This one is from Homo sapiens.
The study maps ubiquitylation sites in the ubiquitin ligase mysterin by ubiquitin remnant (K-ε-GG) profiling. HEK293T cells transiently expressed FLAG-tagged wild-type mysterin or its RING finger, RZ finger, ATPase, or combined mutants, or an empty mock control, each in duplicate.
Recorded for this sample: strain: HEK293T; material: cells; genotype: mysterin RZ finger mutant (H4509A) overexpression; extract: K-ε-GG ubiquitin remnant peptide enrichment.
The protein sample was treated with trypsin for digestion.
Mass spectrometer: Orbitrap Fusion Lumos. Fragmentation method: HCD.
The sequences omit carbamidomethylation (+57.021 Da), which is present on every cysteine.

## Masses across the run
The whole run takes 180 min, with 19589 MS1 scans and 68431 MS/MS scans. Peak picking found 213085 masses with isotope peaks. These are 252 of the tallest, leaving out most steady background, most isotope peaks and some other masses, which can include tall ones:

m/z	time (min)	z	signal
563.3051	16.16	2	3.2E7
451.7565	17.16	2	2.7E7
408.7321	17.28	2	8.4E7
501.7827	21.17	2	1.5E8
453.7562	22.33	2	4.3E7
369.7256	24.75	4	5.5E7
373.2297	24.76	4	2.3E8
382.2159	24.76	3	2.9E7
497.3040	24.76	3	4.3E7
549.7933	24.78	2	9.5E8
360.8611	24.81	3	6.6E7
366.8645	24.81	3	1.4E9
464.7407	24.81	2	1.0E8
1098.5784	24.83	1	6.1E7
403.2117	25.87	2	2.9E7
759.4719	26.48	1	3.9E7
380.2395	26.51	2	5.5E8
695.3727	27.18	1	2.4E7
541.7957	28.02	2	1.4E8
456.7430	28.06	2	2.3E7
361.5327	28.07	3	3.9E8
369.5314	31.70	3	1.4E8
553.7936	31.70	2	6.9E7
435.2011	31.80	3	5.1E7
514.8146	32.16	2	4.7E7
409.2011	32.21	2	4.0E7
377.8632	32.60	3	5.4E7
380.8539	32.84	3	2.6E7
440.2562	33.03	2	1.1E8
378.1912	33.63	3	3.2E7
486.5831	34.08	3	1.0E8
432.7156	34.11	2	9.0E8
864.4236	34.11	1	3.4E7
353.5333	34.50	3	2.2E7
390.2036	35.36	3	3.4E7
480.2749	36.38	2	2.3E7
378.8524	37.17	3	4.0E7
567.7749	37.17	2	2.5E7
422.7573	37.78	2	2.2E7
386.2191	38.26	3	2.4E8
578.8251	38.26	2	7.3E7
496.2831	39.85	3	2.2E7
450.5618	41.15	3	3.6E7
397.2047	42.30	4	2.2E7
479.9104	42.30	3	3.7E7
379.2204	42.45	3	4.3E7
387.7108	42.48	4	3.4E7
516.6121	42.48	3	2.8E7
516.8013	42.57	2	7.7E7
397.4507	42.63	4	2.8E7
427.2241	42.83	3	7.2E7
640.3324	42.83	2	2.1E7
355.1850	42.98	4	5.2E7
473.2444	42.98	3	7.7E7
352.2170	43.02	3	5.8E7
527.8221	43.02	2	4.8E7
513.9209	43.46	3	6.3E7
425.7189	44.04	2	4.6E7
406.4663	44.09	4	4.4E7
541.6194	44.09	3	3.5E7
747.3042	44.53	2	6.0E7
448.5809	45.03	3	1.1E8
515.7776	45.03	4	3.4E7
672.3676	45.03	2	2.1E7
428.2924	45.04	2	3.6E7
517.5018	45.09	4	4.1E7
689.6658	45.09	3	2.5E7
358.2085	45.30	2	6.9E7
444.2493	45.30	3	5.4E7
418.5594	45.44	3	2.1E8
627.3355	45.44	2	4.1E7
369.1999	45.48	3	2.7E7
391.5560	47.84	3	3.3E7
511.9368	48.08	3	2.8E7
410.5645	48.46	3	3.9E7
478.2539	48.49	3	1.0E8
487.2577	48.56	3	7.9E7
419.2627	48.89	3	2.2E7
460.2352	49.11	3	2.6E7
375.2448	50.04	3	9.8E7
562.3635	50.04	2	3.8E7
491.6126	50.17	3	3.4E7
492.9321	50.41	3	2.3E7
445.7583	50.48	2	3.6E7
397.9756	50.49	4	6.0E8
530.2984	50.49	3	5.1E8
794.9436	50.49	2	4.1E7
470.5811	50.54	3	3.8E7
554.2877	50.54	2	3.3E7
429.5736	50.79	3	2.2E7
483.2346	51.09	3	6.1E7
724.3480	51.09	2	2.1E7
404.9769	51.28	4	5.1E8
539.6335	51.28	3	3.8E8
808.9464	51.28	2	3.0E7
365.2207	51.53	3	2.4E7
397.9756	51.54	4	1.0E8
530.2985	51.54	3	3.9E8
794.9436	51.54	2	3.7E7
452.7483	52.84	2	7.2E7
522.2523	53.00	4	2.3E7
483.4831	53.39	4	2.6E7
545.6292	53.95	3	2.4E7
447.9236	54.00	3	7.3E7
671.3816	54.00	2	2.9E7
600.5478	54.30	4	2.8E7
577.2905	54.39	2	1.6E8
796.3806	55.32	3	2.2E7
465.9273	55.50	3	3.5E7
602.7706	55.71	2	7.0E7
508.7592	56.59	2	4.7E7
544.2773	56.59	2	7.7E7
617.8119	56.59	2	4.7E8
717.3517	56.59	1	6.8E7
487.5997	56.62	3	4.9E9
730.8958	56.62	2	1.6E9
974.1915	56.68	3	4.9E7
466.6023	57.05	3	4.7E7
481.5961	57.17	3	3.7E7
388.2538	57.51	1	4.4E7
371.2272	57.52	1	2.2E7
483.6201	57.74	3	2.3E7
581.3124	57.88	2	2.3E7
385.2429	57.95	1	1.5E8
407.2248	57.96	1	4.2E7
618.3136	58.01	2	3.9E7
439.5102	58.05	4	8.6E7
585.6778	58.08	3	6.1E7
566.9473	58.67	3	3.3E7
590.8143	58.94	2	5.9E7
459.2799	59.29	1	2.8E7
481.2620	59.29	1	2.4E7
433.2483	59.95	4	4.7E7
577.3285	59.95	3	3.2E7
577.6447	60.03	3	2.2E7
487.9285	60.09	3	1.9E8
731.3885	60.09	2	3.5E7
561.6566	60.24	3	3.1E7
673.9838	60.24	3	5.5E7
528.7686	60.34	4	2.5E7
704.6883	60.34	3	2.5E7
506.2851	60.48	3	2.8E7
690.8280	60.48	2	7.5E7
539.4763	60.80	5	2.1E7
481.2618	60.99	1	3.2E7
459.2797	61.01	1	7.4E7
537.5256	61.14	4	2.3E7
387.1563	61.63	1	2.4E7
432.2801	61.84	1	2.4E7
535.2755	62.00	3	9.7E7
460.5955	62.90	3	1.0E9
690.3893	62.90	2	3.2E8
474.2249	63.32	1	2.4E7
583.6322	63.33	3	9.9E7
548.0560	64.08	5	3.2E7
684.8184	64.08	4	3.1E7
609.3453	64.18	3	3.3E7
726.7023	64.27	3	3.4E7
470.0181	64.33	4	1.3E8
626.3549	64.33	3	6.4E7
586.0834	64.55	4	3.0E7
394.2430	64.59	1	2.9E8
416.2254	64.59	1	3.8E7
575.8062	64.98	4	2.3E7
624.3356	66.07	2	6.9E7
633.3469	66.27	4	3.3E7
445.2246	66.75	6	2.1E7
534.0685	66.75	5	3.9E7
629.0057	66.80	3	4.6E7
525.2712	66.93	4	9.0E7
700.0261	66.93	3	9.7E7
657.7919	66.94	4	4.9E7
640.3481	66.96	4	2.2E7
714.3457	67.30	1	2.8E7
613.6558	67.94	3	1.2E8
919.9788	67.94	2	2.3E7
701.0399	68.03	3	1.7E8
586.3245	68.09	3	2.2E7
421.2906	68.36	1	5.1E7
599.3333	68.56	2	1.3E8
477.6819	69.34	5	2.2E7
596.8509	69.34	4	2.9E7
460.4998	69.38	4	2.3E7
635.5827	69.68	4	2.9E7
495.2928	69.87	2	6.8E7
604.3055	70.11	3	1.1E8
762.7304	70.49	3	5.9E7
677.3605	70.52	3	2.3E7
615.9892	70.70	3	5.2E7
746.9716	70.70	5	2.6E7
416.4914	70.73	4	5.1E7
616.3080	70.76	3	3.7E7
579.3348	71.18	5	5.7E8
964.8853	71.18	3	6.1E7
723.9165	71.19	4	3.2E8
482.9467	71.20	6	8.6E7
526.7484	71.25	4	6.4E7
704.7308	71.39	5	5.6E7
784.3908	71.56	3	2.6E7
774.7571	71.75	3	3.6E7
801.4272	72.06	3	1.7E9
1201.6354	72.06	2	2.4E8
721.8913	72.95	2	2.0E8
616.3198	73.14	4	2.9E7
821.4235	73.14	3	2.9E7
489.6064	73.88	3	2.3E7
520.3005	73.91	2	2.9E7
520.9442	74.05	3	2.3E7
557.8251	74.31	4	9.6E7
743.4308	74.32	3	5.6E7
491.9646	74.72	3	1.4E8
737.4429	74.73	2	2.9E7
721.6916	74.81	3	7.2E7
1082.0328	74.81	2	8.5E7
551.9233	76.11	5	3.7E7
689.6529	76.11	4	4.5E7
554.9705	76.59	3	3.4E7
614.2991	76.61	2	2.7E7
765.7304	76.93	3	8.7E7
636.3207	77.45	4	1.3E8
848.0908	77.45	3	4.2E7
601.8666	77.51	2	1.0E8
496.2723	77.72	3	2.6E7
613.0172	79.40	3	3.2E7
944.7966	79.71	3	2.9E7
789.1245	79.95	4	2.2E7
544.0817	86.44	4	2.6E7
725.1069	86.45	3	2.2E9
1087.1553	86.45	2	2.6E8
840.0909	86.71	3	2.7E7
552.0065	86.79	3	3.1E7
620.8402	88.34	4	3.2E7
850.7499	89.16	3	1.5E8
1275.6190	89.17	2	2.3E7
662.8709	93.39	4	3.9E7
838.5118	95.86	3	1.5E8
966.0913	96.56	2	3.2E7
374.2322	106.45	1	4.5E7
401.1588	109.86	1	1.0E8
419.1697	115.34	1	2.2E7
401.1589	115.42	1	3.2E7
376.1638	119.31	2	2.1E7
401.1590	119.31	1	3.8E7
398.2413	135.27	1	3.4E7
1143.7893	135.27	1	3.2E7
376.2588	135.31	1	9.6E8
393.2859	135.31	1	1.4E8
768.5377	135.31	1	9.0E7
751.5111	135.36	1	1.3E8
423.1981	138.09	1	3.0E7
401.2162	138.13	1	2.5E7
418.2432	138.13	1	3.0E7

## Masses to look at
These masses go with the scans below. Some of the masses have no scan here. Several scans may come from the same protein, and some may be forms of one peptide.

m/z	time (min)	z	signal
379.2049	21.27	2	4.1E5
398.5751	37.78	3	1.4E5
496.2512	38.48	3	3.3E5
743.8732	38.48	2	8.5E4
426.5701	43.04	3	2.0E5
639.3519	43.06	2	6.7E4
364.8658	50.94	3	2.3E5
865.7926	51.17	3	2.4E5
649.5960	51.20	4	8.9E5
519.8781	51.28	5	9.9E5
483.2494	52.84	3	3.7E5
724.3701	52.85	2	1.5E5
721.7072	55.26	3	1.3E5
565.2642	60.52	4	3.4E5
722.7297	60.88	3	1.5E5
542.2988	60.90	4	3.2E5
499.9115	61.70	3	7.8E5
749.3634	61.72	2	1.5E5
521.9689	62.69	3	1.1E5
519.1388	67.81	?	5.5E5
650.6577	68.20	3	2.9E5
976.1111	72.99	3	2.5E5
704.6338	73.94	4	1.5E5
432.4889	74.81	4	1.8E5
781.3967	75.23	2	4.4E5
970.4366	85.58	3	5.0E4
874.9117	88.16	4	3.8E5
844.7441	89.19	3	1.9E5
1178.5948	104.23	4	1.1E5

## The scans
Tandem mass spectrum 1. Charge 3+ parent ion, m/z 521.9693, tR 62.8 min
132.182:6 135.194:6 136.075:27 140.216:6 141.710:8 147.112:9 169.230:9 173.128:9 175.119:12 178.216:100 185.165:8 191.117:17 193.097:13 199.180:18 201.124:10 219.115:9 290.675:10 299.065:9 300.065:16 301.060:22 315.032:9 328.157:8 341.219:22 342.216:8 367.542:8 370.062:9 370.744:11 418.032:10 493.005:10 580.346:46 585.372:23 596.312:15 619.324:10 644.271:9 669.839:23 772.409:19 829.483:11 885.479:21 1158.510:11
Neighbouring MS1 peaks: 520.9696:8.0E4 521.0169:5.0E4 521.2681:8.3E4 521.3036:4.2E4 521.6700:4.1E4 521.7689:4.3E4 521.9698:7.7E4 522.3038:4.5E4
Fragment assignments: y1 (147.112); y3 (341.219); y6 (580.346); y6^2+ (290.675); b8 (772.409); b9 (885.479)
Leading candidate: KPMSLASGLVPAAPPK [highly likely]
Protein: Microtubule-associated protein 4 (MAP4, P27816)

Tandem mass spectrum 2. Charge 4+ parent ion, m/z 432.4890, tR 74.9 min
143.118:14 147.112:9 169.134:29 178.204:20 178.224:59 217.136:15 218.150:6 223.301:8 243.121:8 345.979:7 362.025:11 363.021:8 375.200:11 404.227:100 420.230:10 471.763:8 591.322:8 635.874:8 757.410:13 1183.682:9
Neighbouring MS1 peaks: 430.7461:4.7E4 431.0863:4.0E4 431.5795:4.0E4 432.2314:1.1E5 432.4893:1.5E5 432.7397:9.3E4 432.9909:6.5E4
Fragment assignments: y1 (147.112); y2 (218.150); y4 (420.230); y7 (757.410); y10 (1183.682); a2 (217.136)
Leading candidate: LMGLEALK[GG]SHIMAAK [highly likely]
Protein: T-complex protein 1 subunit epsilon (CCT5, P48643)

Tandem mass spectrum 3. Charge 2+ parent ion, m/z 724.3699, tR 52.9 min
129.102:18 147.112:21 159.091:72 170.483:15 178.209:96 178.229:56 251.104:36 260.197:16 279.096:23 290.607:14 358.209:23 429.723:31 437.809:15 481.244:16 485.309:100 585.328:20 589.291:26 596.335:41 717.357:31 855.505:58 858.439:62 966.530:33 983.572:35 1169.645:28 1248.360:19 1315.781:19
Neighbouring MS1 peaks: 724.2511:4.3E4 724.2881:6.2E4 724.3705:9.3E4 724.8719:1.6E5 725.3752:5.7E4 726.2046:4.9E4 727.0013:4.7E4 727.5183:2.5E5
Fragment assignments: y1 (147.112); y2 (260.197); y4 (485.309); y6 (855.505); y7 (983.572); y8 (1169.645); y8^2+ (585.328); b2 (279.096); y1-18 (129.102); y5-17 (596.335); y7-17 (966.530); a2 (251.104); immonium W (159.091)
Leading candidate: DYWQK[GG]QPQLK [almost certain]
Protein: Uncharacterized protein C3orf38 (C3orf38, Q5JPI3)

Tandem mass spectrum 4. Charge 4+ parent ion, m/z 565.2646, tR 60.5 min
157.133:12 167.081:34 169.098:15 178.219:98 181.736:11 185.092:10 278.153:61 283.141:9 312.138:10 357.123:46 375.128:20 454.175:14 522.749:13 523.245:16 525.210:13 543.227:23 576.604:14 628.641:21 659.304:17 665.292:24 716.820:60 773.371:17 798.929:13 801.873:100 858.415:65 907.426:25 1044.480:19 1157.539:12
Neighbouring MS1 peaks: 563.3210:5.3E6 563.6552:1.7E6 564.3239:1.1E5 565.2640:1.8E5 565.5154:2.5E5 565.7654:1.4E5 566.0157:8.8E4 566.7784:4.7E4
Fragment assignments: y2 (278.153); y6 (665.292); y7 (907.426); y8 (1044.480); y8^2+ (522.749); y10^2+ (659.304); y11^2+ (716.820); y12^2+ (773.371); y13^2+ (801.873); y14^2+ (858.415); y16^3+ (628.641); b3 (375.128); b5 (543.227); b3-18 (357.123); b4-18 (454.175); b5-18 (525.210); int(PA) (169.098); int(NPA) (283.141)
Leading candidate: EMNPALGIDCLHK[GG]GTNDMK [almost certain]
Protein: T-complex protein 1 subunit epsilon (CCT5, P48643)

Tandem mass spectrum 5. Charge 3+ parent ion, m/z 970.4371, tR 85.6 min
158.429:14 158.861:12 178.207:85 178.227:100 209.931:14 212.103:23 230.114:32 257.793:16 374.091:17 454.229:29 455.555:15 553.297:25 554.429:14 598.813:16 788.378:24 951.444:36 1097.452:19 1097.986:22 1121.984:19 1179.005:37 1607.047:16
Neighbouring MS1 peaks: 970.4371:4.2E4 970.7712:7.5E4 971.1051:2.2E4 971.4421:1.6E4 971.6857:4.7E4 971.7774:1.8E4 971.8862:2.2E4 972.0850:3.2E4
Fragment assignments: y7 (788.378); y8 (951.444); y18^2+ (1179.005); b4 (454.229); b5 (553.297)
Leading candidate: [Gln->pyro-Glu]-QITQVYGFYDECQTK[GG]YGNANAWR [about even]
Protein: Serine/threonine-protein phosphatase 6 catalytic subunit (PPP6C, O00743), if the peptide is right

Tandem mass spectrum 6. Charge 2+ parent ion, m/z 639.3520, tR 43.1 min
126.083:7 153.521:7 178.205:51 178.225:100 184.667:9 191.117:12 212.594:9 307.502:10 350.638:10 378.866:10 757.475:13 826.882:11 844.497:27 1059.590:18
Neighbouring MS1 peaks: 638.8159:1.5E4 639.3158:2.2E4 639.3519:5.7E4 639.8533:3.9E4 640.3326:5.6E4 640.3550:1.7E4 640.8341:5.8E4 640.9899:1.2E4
Fragment assignments: y5 (757.475); y6 (844.497); y8 (1059.590); a2 (191.117)
Leading candidate: AFSQSVQK[GG]IR [highly likely]
Protein: ATP-binding cassette sub-family C member 5 (ABCC5, O15440)

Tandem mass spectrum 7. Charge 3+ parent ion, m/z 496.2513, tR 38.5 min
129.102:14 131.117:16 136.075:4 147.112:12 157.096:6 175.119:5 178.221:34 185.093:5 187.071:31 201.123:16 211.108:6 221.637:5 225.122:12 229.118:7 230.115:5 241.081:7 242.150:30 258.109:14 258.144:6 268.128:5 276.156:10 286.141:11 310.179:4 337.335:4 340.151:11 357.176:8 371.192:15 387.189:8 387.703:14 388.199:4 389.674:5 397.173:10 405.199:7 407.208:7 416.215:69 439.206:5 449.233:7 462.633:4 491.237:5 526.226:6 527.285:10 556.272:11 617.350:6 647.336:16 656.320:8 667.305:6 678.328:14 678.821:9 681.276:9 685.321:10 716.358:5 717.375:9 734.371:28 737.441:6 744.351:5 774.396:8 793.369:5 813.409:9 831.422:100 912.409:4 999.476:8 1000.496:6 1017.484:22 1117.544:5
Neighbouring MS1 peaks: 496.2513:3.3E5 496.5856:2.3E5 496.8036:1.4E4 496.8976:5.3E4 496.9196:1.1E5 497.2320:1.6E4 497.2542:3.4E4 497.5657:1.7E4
Fragment assignments: y1 (147.112); y2 (276.156); y3 (405.199); y4 (647.336); y5 (734.371); y6 (831.422); y6^2+ (416.215); y8 (1017.484); b2 (242.150); b3 (371.192); b5 (527.285); b6 (656.320); y1-18 (129.102); y2-18 (258.144); y3-18 (387.189); y5-18 (716.358); y6-18 (813.409); y6-18^2+ (407.208); y8-18 (999.476); y11-18^2+ (678.328); y11-17^2+ (678.821); b2-17 (225.122); int(VG) (157.096); int(PS) (185.093); int(GE) (187.071); int(EV-28) (201.123); int(EV-18) (211.108); int(EV) (229.118); int(QE-28) (230.115); int(QE) (258.109); int(EVG-18) (268.128); int(EVG) (286.141); int(QEV) (357.176); int(EPSK[GG]) (556.272)
Leading candidate: IQEVGEPSK[GG]EEK [almost certain]
Protein: Translocation protein SEC62 (SEC62, Q99442)

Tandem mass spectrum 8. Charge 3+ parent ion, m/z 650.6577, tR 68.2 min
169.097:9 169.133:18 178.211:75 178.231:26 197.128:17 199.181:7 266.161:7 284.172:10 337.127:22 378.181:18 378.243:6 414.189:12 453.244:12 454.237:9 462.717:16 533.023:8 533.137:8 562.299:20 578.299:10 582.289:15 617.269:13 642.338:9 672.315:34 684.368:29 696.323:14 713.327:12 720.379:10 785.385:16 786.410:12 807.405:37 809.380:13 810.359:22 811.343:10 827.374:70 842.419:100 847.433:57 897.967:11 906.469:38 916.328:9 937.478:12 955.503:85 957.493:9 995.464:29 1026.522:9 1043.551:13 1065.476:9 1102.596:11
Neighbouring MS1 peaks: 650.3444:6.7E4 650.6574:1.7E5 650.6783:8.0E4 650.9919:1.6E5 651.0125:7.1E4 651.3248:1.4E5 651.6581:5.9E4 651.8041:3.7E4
Fragment assignments: y2 (284.172); y5 (672.315); y7 (842.419); y8 (955.503); y10^2+ (562.299); b3 (453.244); b4 (582.289); b5 (713.327); b6 (827.374); b6^2+ (414.189); b7^2+ (462.717); b8 (995.464); y2-18 (266.161); int(PA) (169.097); int(K[GG]EMN) (617.269)
Leading candidate: [Gln->pyro-Glu]-QVK[GG]EMNPALGIDCLHK [almost certain]
Protein: T-complex protein 1 subunit epsilon (CCT5, P48643)

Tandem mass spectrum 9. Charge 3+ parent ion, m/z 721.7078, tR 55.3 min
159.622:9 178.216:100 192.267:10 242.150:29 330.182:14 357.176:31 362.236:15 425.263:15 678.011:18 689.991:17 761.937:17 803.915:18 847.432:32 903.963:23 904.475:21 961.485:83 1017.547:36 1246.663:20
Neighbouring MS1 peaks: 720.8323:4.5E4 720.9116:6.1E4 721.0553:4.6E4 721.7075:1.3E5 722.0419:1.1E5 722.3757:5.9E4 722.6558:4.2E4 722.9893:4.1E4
Fragment assignments: y3 (362.236); y11 (1246.663); y14^2+ (803.915); y15^2+ (847.432); y16^2+ (903.963); y17^2+ (961.485); b2 (242.150); b3 (357.176)
Leading candidate: LQDLSSCITQGK[GG]DAAVSKK [more likely than not]; alternatively LQDLSSCITQGKDAAVSK[GG]K [less likely]
These differ only in where the modification sits.
Protein: Protein PML (PML, P29590)

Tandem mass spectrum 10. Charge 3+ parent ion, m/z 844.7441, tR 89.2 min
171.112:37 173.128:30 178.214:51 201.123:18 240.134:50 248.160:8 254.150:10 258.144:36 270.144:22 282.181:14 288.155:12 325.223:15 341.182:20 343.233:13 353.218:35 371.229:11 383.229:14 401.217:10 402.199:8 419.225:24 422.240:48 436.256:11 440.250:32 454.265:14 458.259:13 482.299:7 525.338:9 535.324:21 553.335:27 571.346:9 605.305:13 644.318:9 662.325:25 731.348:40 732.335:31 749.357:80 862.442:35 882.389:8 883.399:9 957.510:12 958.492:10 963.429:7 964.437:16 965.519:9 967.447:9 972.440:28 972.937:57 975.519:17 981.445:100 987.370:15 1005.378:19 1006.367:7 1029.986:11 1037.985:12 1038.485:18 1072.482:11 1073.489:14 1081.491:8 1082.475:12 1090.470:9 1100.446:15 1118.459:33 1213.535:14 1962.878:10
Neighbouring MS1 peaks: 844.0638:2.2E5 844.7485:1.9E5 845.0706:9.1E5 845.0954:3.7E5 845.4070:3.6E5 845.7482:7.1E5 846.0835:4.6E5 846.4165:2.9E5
Fragment assignments: y16^2+ (1037.985); y17^2+ (1081.491); b2 (258.144); b3 (371.229); b4 (458.259); y17-18^2+ (1072.482); b2-18 (240.134); b3-18 (353.218); b4-18 (440.250); a3 (343.233); y16^2+ iso1 (1038.485)
Leading candidate: KELSAKHQSEMEDLQNQFQK[GG] [less likely]; alternatively KELSAK[GG]HQSEMEDLQNQFQK [less likely]
These differ only in where the modification sits.
Protein: Pericentrin (PCNT, O95613), if the peptide is right

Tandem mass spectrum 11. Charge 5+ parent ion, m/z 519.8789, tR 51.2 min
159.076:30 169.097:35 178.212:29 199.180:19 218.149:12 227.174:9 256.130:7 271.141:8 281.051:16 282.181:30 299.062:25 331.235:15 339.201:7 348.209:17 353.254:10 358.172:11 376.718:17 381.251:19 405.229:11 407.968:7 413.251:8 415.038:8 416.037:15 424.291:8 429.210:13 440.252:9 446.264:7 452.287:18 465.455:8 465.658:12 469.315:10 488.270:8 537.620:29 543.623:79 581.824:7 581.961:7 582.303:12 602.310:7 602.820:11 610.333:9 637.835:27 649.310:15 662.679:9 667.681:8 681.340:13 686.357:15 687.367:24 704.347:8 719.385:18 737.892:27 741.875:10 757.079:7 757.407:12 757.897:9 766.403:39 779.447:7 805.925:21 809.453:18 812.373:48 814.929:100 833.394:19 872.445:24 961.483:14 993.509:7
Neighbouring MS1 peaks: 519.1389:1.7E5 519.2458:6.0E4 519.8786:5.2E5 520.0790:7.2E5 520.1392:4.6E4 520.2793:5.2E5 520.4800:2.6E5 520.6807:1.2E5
Fragment assignments: y2 (218.149); y3 (331.235); y4 (446.264); y6 (704.347); y7 (833.394); y8 (961.483); y10^2+ (602.310); y11^2+ (637.835); y12^2+ (687.367); y13^2+ (737.892); y14^2+ (766.403); y15^2+ (814.929); y15^3+ (543.623); y16^2+ (872.445); y16^3+ (581.961); y17^2+ (993.509); y17^3+ (662.679); y18^3+ (686.357); y19^3+ (719.385); y20^3+ (757.079); b2 (159.076); b3 (256.130); b5 (440.252); y14-18^2+ (757.407); y14-17^2+ (757.897); y15-18^2+ (805.925); b12-18^2+ (602.820); int(PA) (169.097); int(PAL) (282.181); int(K[GG]D) (358.172); int(PALV) (381.251); int(VAK[GG]) (413.251); int(AK[GG]D) (429.210); int(PALVA) (452.287)
Leading candidate: ASPALVAK[GG]DPGTVANKKEEEDLAK [almost certain]
Protein: Signal transducing adapter molecule 1 (STAM, Q92783)

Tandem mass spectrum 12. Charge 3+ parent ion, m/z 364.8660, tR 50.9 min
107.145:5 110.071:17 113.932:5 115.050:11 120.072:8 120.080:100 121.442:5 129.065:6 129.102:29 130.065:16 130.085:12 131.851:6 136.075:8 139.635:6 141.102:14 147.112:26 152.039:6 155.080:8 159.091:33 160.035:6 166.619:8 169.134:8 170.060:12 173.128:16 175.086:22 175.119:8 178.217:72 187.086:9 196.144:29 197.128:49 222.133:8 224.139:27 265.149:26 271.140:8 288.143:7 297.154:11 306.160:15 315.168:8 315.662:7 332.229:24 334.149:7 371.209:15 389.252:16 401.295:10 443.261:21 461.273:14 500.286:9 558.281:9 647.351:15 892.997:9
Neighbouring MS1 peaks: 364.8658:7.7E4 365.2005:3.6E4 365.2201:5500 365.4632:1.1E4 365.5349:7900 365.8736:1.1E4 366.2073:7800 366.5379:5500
Fragment assignments: -
Leading candidate: unidentified

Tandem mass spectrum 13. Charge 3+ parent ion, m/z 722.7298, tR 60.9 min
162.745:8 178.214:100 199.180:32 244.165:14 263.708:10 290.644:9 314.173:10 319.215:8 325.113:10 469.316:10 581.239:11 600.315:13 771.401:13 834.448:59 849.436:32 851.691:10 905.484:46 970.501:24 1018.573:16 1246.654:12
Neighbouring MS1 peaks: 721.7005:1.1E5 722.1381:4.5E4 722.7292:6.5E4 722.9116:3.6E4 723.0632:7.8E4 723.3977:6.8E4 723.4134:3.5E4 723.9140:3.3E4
Fragment assignments: y2 (244.165); y5 (600.315); y13^2+ (771.401); y15^2+ (849.436); y16^2+ (970.501); b3 (469.316); a2 (199.180)
Leading candidate: LIK[GG]GVIVDKDFSHPQMPK [highly likely]
Protein: T-complex protein 1 subunit epsilon (CCT5, P48643)

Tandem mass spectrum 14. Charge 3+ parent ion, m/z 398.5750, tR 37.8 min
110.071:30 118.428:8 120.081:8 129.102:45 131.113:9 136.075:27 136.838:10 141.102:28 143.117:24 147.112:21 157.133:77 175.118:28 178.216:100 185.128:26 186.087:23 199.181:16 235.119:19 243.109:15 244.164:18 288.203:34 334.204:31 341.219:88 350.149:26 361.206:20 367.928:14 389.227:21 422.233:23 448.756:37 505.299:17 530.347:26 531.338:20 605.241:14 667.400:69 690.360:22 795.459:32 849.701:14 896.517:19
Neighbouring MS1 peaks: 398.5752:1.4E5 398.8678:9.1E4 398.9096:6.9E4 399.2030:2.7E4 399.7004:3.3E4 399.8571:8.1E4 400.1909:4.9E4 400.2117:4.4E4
Fragment assignments: y1 (175.118); y2 (288.203); y3 (530.347); y4 (667.400); y4^2+ (334.204); y5 (795.459); y6^2+ (448.756); y7^2+ (505.299); b2 (185.128); a2 (157.133); immonium H (110.071)
Leading candidate: ALLTQHK[GG]IR [almost certain]
Protein: DNA-(apurinic or apyrimidinic site) endonuclease 2 (APEX2, Q9UBZ4)

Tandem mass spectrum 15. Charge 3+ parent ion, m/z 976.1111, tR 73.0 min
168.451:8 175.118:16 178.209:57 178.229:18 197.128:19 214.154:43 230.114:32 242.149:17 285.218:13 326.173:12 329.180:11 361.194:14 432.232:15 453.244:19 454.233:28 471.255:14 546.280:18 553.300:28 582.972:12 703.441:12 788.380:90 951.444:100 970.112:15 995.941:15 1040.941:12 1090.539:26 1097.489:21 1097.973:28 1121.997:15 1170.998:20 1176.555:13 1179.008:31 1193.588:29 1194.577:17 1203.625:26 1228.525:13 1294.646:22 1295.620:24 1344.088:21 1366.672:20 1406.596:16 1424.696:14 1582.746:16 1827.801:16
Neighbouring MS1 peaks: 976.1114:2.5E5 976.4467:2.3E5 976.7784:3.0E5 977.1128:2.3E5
Fragment assignments: y1 (175.118); y2 (361.194); y3 (432.232); y4 (546.280); y7 (788.380); y8 (951.444); y9 (1193.588); y10 (1294.646); y12 (1582.746); y17^2+ (1097.489); y18^2+ (1179.008); y19^2+ (1228.525); b2 (242.149); b4 (471.255); y9-17 (1176.555); b3-17 (326.173); b4-18 (453.244); b4-17 (454.233); b5-17 (553.300); a2 (214.154); precursor-18^3+ (970.112); int(TQ) (230.114); int(TQV) (329.180)
Leading candidate: QITQVYGFYDECQTK[GG]YGNANAWR [almost certain]
Protein: Serine/threonine-protein phosphatase 6 catalytic subunit (PPP6C, O00743)

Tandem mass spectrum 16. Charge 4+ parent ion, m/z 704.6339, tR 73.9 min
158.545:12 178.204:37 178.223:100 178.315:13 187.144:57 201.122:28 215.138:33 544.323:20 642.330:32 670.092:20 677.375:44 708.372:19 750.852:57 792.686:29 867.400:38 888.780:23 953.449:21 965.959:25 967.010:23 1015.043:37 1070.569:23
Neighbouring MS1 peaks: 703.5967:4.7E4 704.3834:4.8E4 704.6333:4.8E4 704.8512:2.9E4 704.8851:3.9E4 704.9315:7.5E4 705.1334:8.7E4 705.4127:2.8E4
Fragment assignments: -
Leading candidate: none found

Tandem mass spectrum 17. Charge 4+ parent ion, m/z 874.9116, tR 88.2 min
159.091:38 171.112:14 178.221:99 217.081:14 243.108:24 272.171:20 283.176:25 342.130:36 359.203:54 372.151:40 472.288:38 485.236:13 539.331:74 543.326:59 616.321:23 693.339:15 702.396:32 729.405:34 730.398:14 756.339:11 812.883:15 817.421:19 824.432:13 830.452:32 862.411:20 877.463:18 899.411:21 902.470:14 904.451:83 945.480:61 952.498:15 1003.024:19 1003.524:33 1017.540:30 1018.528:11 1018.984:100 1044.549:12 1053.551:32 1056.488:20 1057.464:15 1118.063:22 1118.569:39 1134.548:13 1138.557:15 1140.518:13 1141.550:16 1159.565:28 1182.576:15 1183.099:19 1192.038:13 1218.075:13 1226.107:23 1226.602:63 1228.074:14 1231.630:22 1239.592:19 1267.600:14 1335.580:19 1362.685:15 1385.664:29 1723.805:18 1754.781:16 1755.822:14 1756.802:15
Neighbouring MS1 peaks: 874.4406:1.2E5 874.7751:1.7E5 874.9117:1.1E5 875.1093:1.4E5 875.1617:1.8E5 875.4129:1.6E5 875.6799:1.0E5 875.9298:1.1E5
Fragment assignments: y2 (272.171); y3 (359.203); y4 (472.288); y5 (543.326); y6 (729.405); y7 (830.452); y8 (945.480); y9 (1044.549); y10 (1159.565); y12 (1385.664); y12^2+ (693.339); b2 (243.108); b3 (372.151); b4 (485.236); b12^2+ (756.339); b13^2+ (812.883); b14^2+ (862.411); b17^2+ (1056.488); int(DPE) (342.130); immonium W (159.091)
Leading candidate: NQEIPHK[GG]GAFCDLVWSDPEDVDTWAISPR [almost certain]
Protein: Serine/threonine-protein phosphatase 6 catalytic subunit (PPP6C, O00743)

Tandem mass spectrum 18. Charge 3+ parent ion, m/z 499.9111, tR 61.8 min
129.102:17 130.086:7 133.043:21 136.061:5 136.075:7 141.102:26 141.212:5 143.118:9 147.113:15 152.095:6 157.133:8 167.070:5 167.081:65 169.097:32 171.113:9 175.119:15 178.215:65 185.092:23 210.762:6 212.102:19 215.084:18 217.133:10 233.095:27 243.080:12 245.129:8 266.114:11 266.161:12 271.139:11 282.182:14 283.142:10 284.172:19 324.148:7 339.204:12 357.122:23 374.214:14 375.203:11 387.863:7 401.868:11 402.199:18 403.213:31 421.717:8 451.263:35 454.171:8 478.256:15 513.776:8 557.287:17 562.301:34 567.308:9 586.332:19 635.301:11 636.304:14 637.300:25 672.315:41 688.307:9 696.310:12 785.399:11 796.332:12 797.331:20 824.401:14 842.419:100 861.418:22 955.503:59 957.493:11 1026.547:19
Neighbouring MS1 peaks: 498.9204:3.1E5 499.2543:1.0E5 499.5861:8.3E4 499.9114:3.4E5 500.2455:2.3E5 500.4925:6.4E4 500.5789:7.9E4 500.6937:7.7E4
Relative to scan 4, the neutral mass is about 760.32 Da lighter. Moved by the same mass, divided by the ion's charge: scan 4's y7 to 147.113 (y1 here), y13^2+ to 421.717 (y7^2+ here), y14^2+ to 478.256 (y8^2+ here), y16^3+ to 375.203 (y10^3+ here).
Fragment assignments: y1 (147.113); y2 (284.172); y4 (557.287); y5 (672.315); y6 (785.399); y7 (842.419); y7^2+ (421.717); y8 (955.503); y8^2+ (478.256); y9 (1026.547); y9^2+ (513.776); y10^2+ (562.301); y10^3+ (375.203); y1-18 (129.102); y1-17 (130.086); y2-18 (266.161); b2-18 (243.080); b3-18 (357.122); b4-18 (454.171); b7-17 (696.310); a2 (233.095); int(PAL) (282.182); int(NPA) (283.142); int(PALG) (339.204); immonium C(cam) (133.043)
Leading candidate: EMNPALGIDCLHK [almost certain]
Protein: T-complex protein 1 subunit epsilon (CCT5, P48643)

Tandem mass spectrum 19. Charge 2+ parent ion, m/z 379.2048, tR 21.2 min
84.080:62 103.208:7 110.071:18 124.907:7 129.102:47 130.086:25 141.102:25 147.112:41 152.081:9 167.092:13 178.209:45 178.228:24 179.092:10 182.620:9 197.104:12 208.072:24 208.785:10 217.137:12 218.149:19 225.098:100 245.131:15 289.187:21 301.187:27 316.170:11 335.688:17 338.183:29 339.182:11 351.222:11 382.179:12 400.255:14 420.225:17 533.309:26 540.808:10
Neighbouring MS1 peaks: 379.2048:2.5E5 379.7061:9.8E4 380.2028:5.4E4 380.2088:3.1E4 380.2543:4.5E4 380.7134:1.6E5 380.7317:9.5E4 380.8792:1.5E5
Against scan 2, this peptide measures about 969.53 Da lighter. Shared peaks include that scan's y1, y2 and y4.
Fragment assignments: y1 (147.112); y2 (218.149); y3 (289.187); y4 (420.225); y5 (533.309); y6^2+ (335.688); b2 (225.098); b3 (338.183); y1-18 (129.102); y1-17 (130.086); a2 (197.104); int(IM-28) (217.137); int(IM) (245.131); int(IMA) (316.170); immonium K-17 (84.080); immonium H (110.071)
Leading candidate: SHIMAAK [almost certain]
Protein: T-complex protein 1 subunit epsilon (CCT5, P48643)

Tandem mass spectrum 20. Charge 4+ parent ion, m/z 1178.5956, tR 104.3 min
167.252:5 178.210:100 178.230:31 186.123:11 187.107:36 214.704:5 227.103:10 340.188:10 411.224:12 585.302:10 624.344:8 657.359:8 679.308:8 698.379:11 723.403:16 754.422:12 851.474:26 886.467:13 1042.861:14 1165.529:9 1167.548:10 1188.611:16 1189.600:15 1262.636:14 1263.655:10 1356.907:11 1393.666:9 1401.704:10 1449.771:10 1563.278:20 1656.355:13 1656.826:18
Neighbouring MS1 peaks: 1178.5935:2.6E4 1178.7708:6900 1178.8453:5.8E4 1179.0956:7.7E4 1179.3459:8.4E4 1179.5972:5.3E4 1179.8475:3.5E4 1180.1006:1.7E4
Fragment assignments: -
Leading candidate: no confident match

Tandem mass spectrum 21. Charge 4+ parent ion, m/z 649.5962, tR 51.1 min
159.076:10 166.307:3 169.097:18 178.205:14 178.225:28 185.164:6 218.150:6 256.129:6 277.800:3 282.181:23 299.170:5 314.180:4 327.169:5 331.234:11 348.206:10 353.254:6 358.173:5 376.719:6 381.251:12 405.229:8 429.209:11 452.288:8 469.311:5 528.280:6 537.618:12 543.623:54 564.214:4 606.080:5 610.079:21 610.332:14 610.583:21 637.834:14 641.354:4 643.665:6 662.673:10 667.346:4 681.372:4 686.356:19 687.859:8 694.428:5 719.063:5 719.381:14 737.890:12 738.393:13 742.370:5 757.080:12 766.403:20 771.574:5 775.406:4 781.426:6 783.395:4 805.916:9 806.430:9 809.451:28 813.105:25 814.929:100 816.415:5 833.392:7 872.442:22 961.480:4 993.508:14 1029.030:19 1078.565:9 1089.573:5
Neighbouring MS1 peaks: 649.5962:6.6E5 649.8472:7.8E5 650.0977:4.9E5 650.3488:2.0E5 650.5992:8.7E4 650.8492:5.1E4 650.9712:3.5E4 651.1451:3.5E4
Same neutral mass as scan 11, in a different charge state and at about the same time. The peaks in common include scan 11's y15^2+, y15^3+, y16^2+, y17^2+, y17^3+, y18^3+, y19^3+ and y20^3+.
Fragment assignments: y2 (218.150); y3 (331.234); y7 (833.392); y8 (961.480); y9 (1089.573); y11^2+ (637.834); y13^2+ (737.890); y14^2+ (766.403); y15^2+ (814.929); y15^3+ (543.623); y16^2+ (872.442); y17^2+ (993.508); y17^3+ (662.673); y18^2+ (1029.030); y18^3+ (686.356); y19^2+ (1078.565); y19^3+ (719.381); y20^3+ (757.080); y22^3+ (813.105); y22^4+ (610.079); b2 (159.076); b3 (256.129); b4 (327.169); y15-18^2+ (805.916); a4 (299.170); int(PA) (169.097); int(PAL) (282.181); int(AK[GG]) (314.180); int(K[GG]D) (358.173); int(PALV) (381.251); int(AK[GG]D) (429.209); int(PALVA) (452.288); int(VAK[GG]D) (528.280); int(PALVAK[GG]) (694.428); y22^4+ iso1 (610.332); y22^4+ iso2 (610.583); y13^2+ iso1 (738.393)
Leading candidate: ASPALVAK[GG]DPGTVANKKEEEDLAK [almost certain]
Protein: Signal transducing adapter molecule 1 (STAM, Q92783)

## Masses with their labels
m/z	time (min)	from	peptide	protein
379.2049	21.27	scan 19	SHIMAAK	CCT5
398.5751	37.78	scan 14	ALLTQHK[GG]IR	APEX2
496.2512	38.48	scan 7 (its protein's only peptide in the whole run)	IQEVGEPSK[GG]EEK	SEC62 (rests on one peptide)
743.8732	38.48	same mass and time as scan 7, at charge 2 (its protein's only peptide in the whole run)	IQEVGEPSK[GG]EEK	SEC62 (rests on one peptide)
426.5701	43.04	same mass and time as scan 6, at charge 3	AFSQSVQK[GG]IR	ABCC5
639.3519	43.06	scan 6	AFSQSVQK[GG]IR	ABCC5
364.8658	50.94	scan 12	unknown	-
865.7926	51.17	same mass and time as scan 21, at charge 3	ASPALVAK[GG]DPGTVANKKEEEDLAK	STAM
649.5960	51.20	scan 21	ASPALVAK[GG]DPGTVANKKEEEDLAK	STAM
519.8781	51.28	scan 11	ASPALVAK[GG]DPGTVANKKEEEDLAK	STAM
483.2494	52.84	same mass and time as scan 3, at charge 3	DYWQK[GG]QPQLK	C3orf38
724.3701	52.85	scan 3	DYWQK[GG]QPQLK	C3orf38
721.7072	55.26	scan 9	LQDLSSCITQGK[GG]DAAVSKK (site uncertain)	PML
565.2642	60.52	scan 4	EMNPALGIDCLHK[GG]GTNDMK	CCT5
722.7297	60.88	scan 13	LIK[GG]GVIVDKDFSHPQMPK	CCT5
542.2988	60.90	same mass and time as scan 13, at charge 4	LIK[GG]GVIVDKDFSHPQMPK	CCT5
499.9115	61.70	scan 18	EMNPALGIDCLHK	CCT5
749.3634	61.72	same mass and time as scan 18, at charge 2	EMNPALGIDCLHK	CCT5
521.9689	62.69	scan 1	KPMSLASGLVPAAPPK	MAP4
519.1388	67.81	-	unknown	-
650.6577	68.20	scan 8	[Gln->pyro-Glu]-QVK[GG]EMNPALGIDCLHK	CCT5
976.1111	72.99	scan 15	QITQVYGFYDECQTK[GG]YGNANAWR	PPP6C
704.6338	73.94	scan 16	unknown	-
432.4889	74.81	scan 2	LMGLEALK[GG]SHIMAAK	CCT5
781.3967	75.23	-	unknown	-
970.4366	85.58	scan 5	[Gln->pyro-Glu]-QITQVYGFYDECQTK[GG]YGNANAWR (uncertain)	PPP6C, if the peptide is right
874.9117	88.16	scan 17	NQEIPHK[GG]GAFCDLVWSDPEDVDTWAISPR	PPP6C
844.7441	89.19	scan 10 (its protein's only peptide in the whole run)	KELSAKHQSEMEDLQNQFQK[GG] (only a guess)	PCNT, if the peptide is right (rests on one peptide)
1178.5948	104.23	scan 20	unknown	-

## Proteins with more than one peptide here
- Scans 2, 4, 8, 13, 18 and 19: 6 peptides of T-complex protein 1 subunit epsilon (CCT5, P48643). These scans cover residues 28-42, 224-241 and 481-502 of its 541 residues.
- Scans 15 and 17: 2 peptides of Serine/threonine-protein phosphatase 6 catalytic subunit (PPP6C, O00743). These scans cover residues 118-140 and 182-210 of its 305 residues. Scan 5 may belong here too.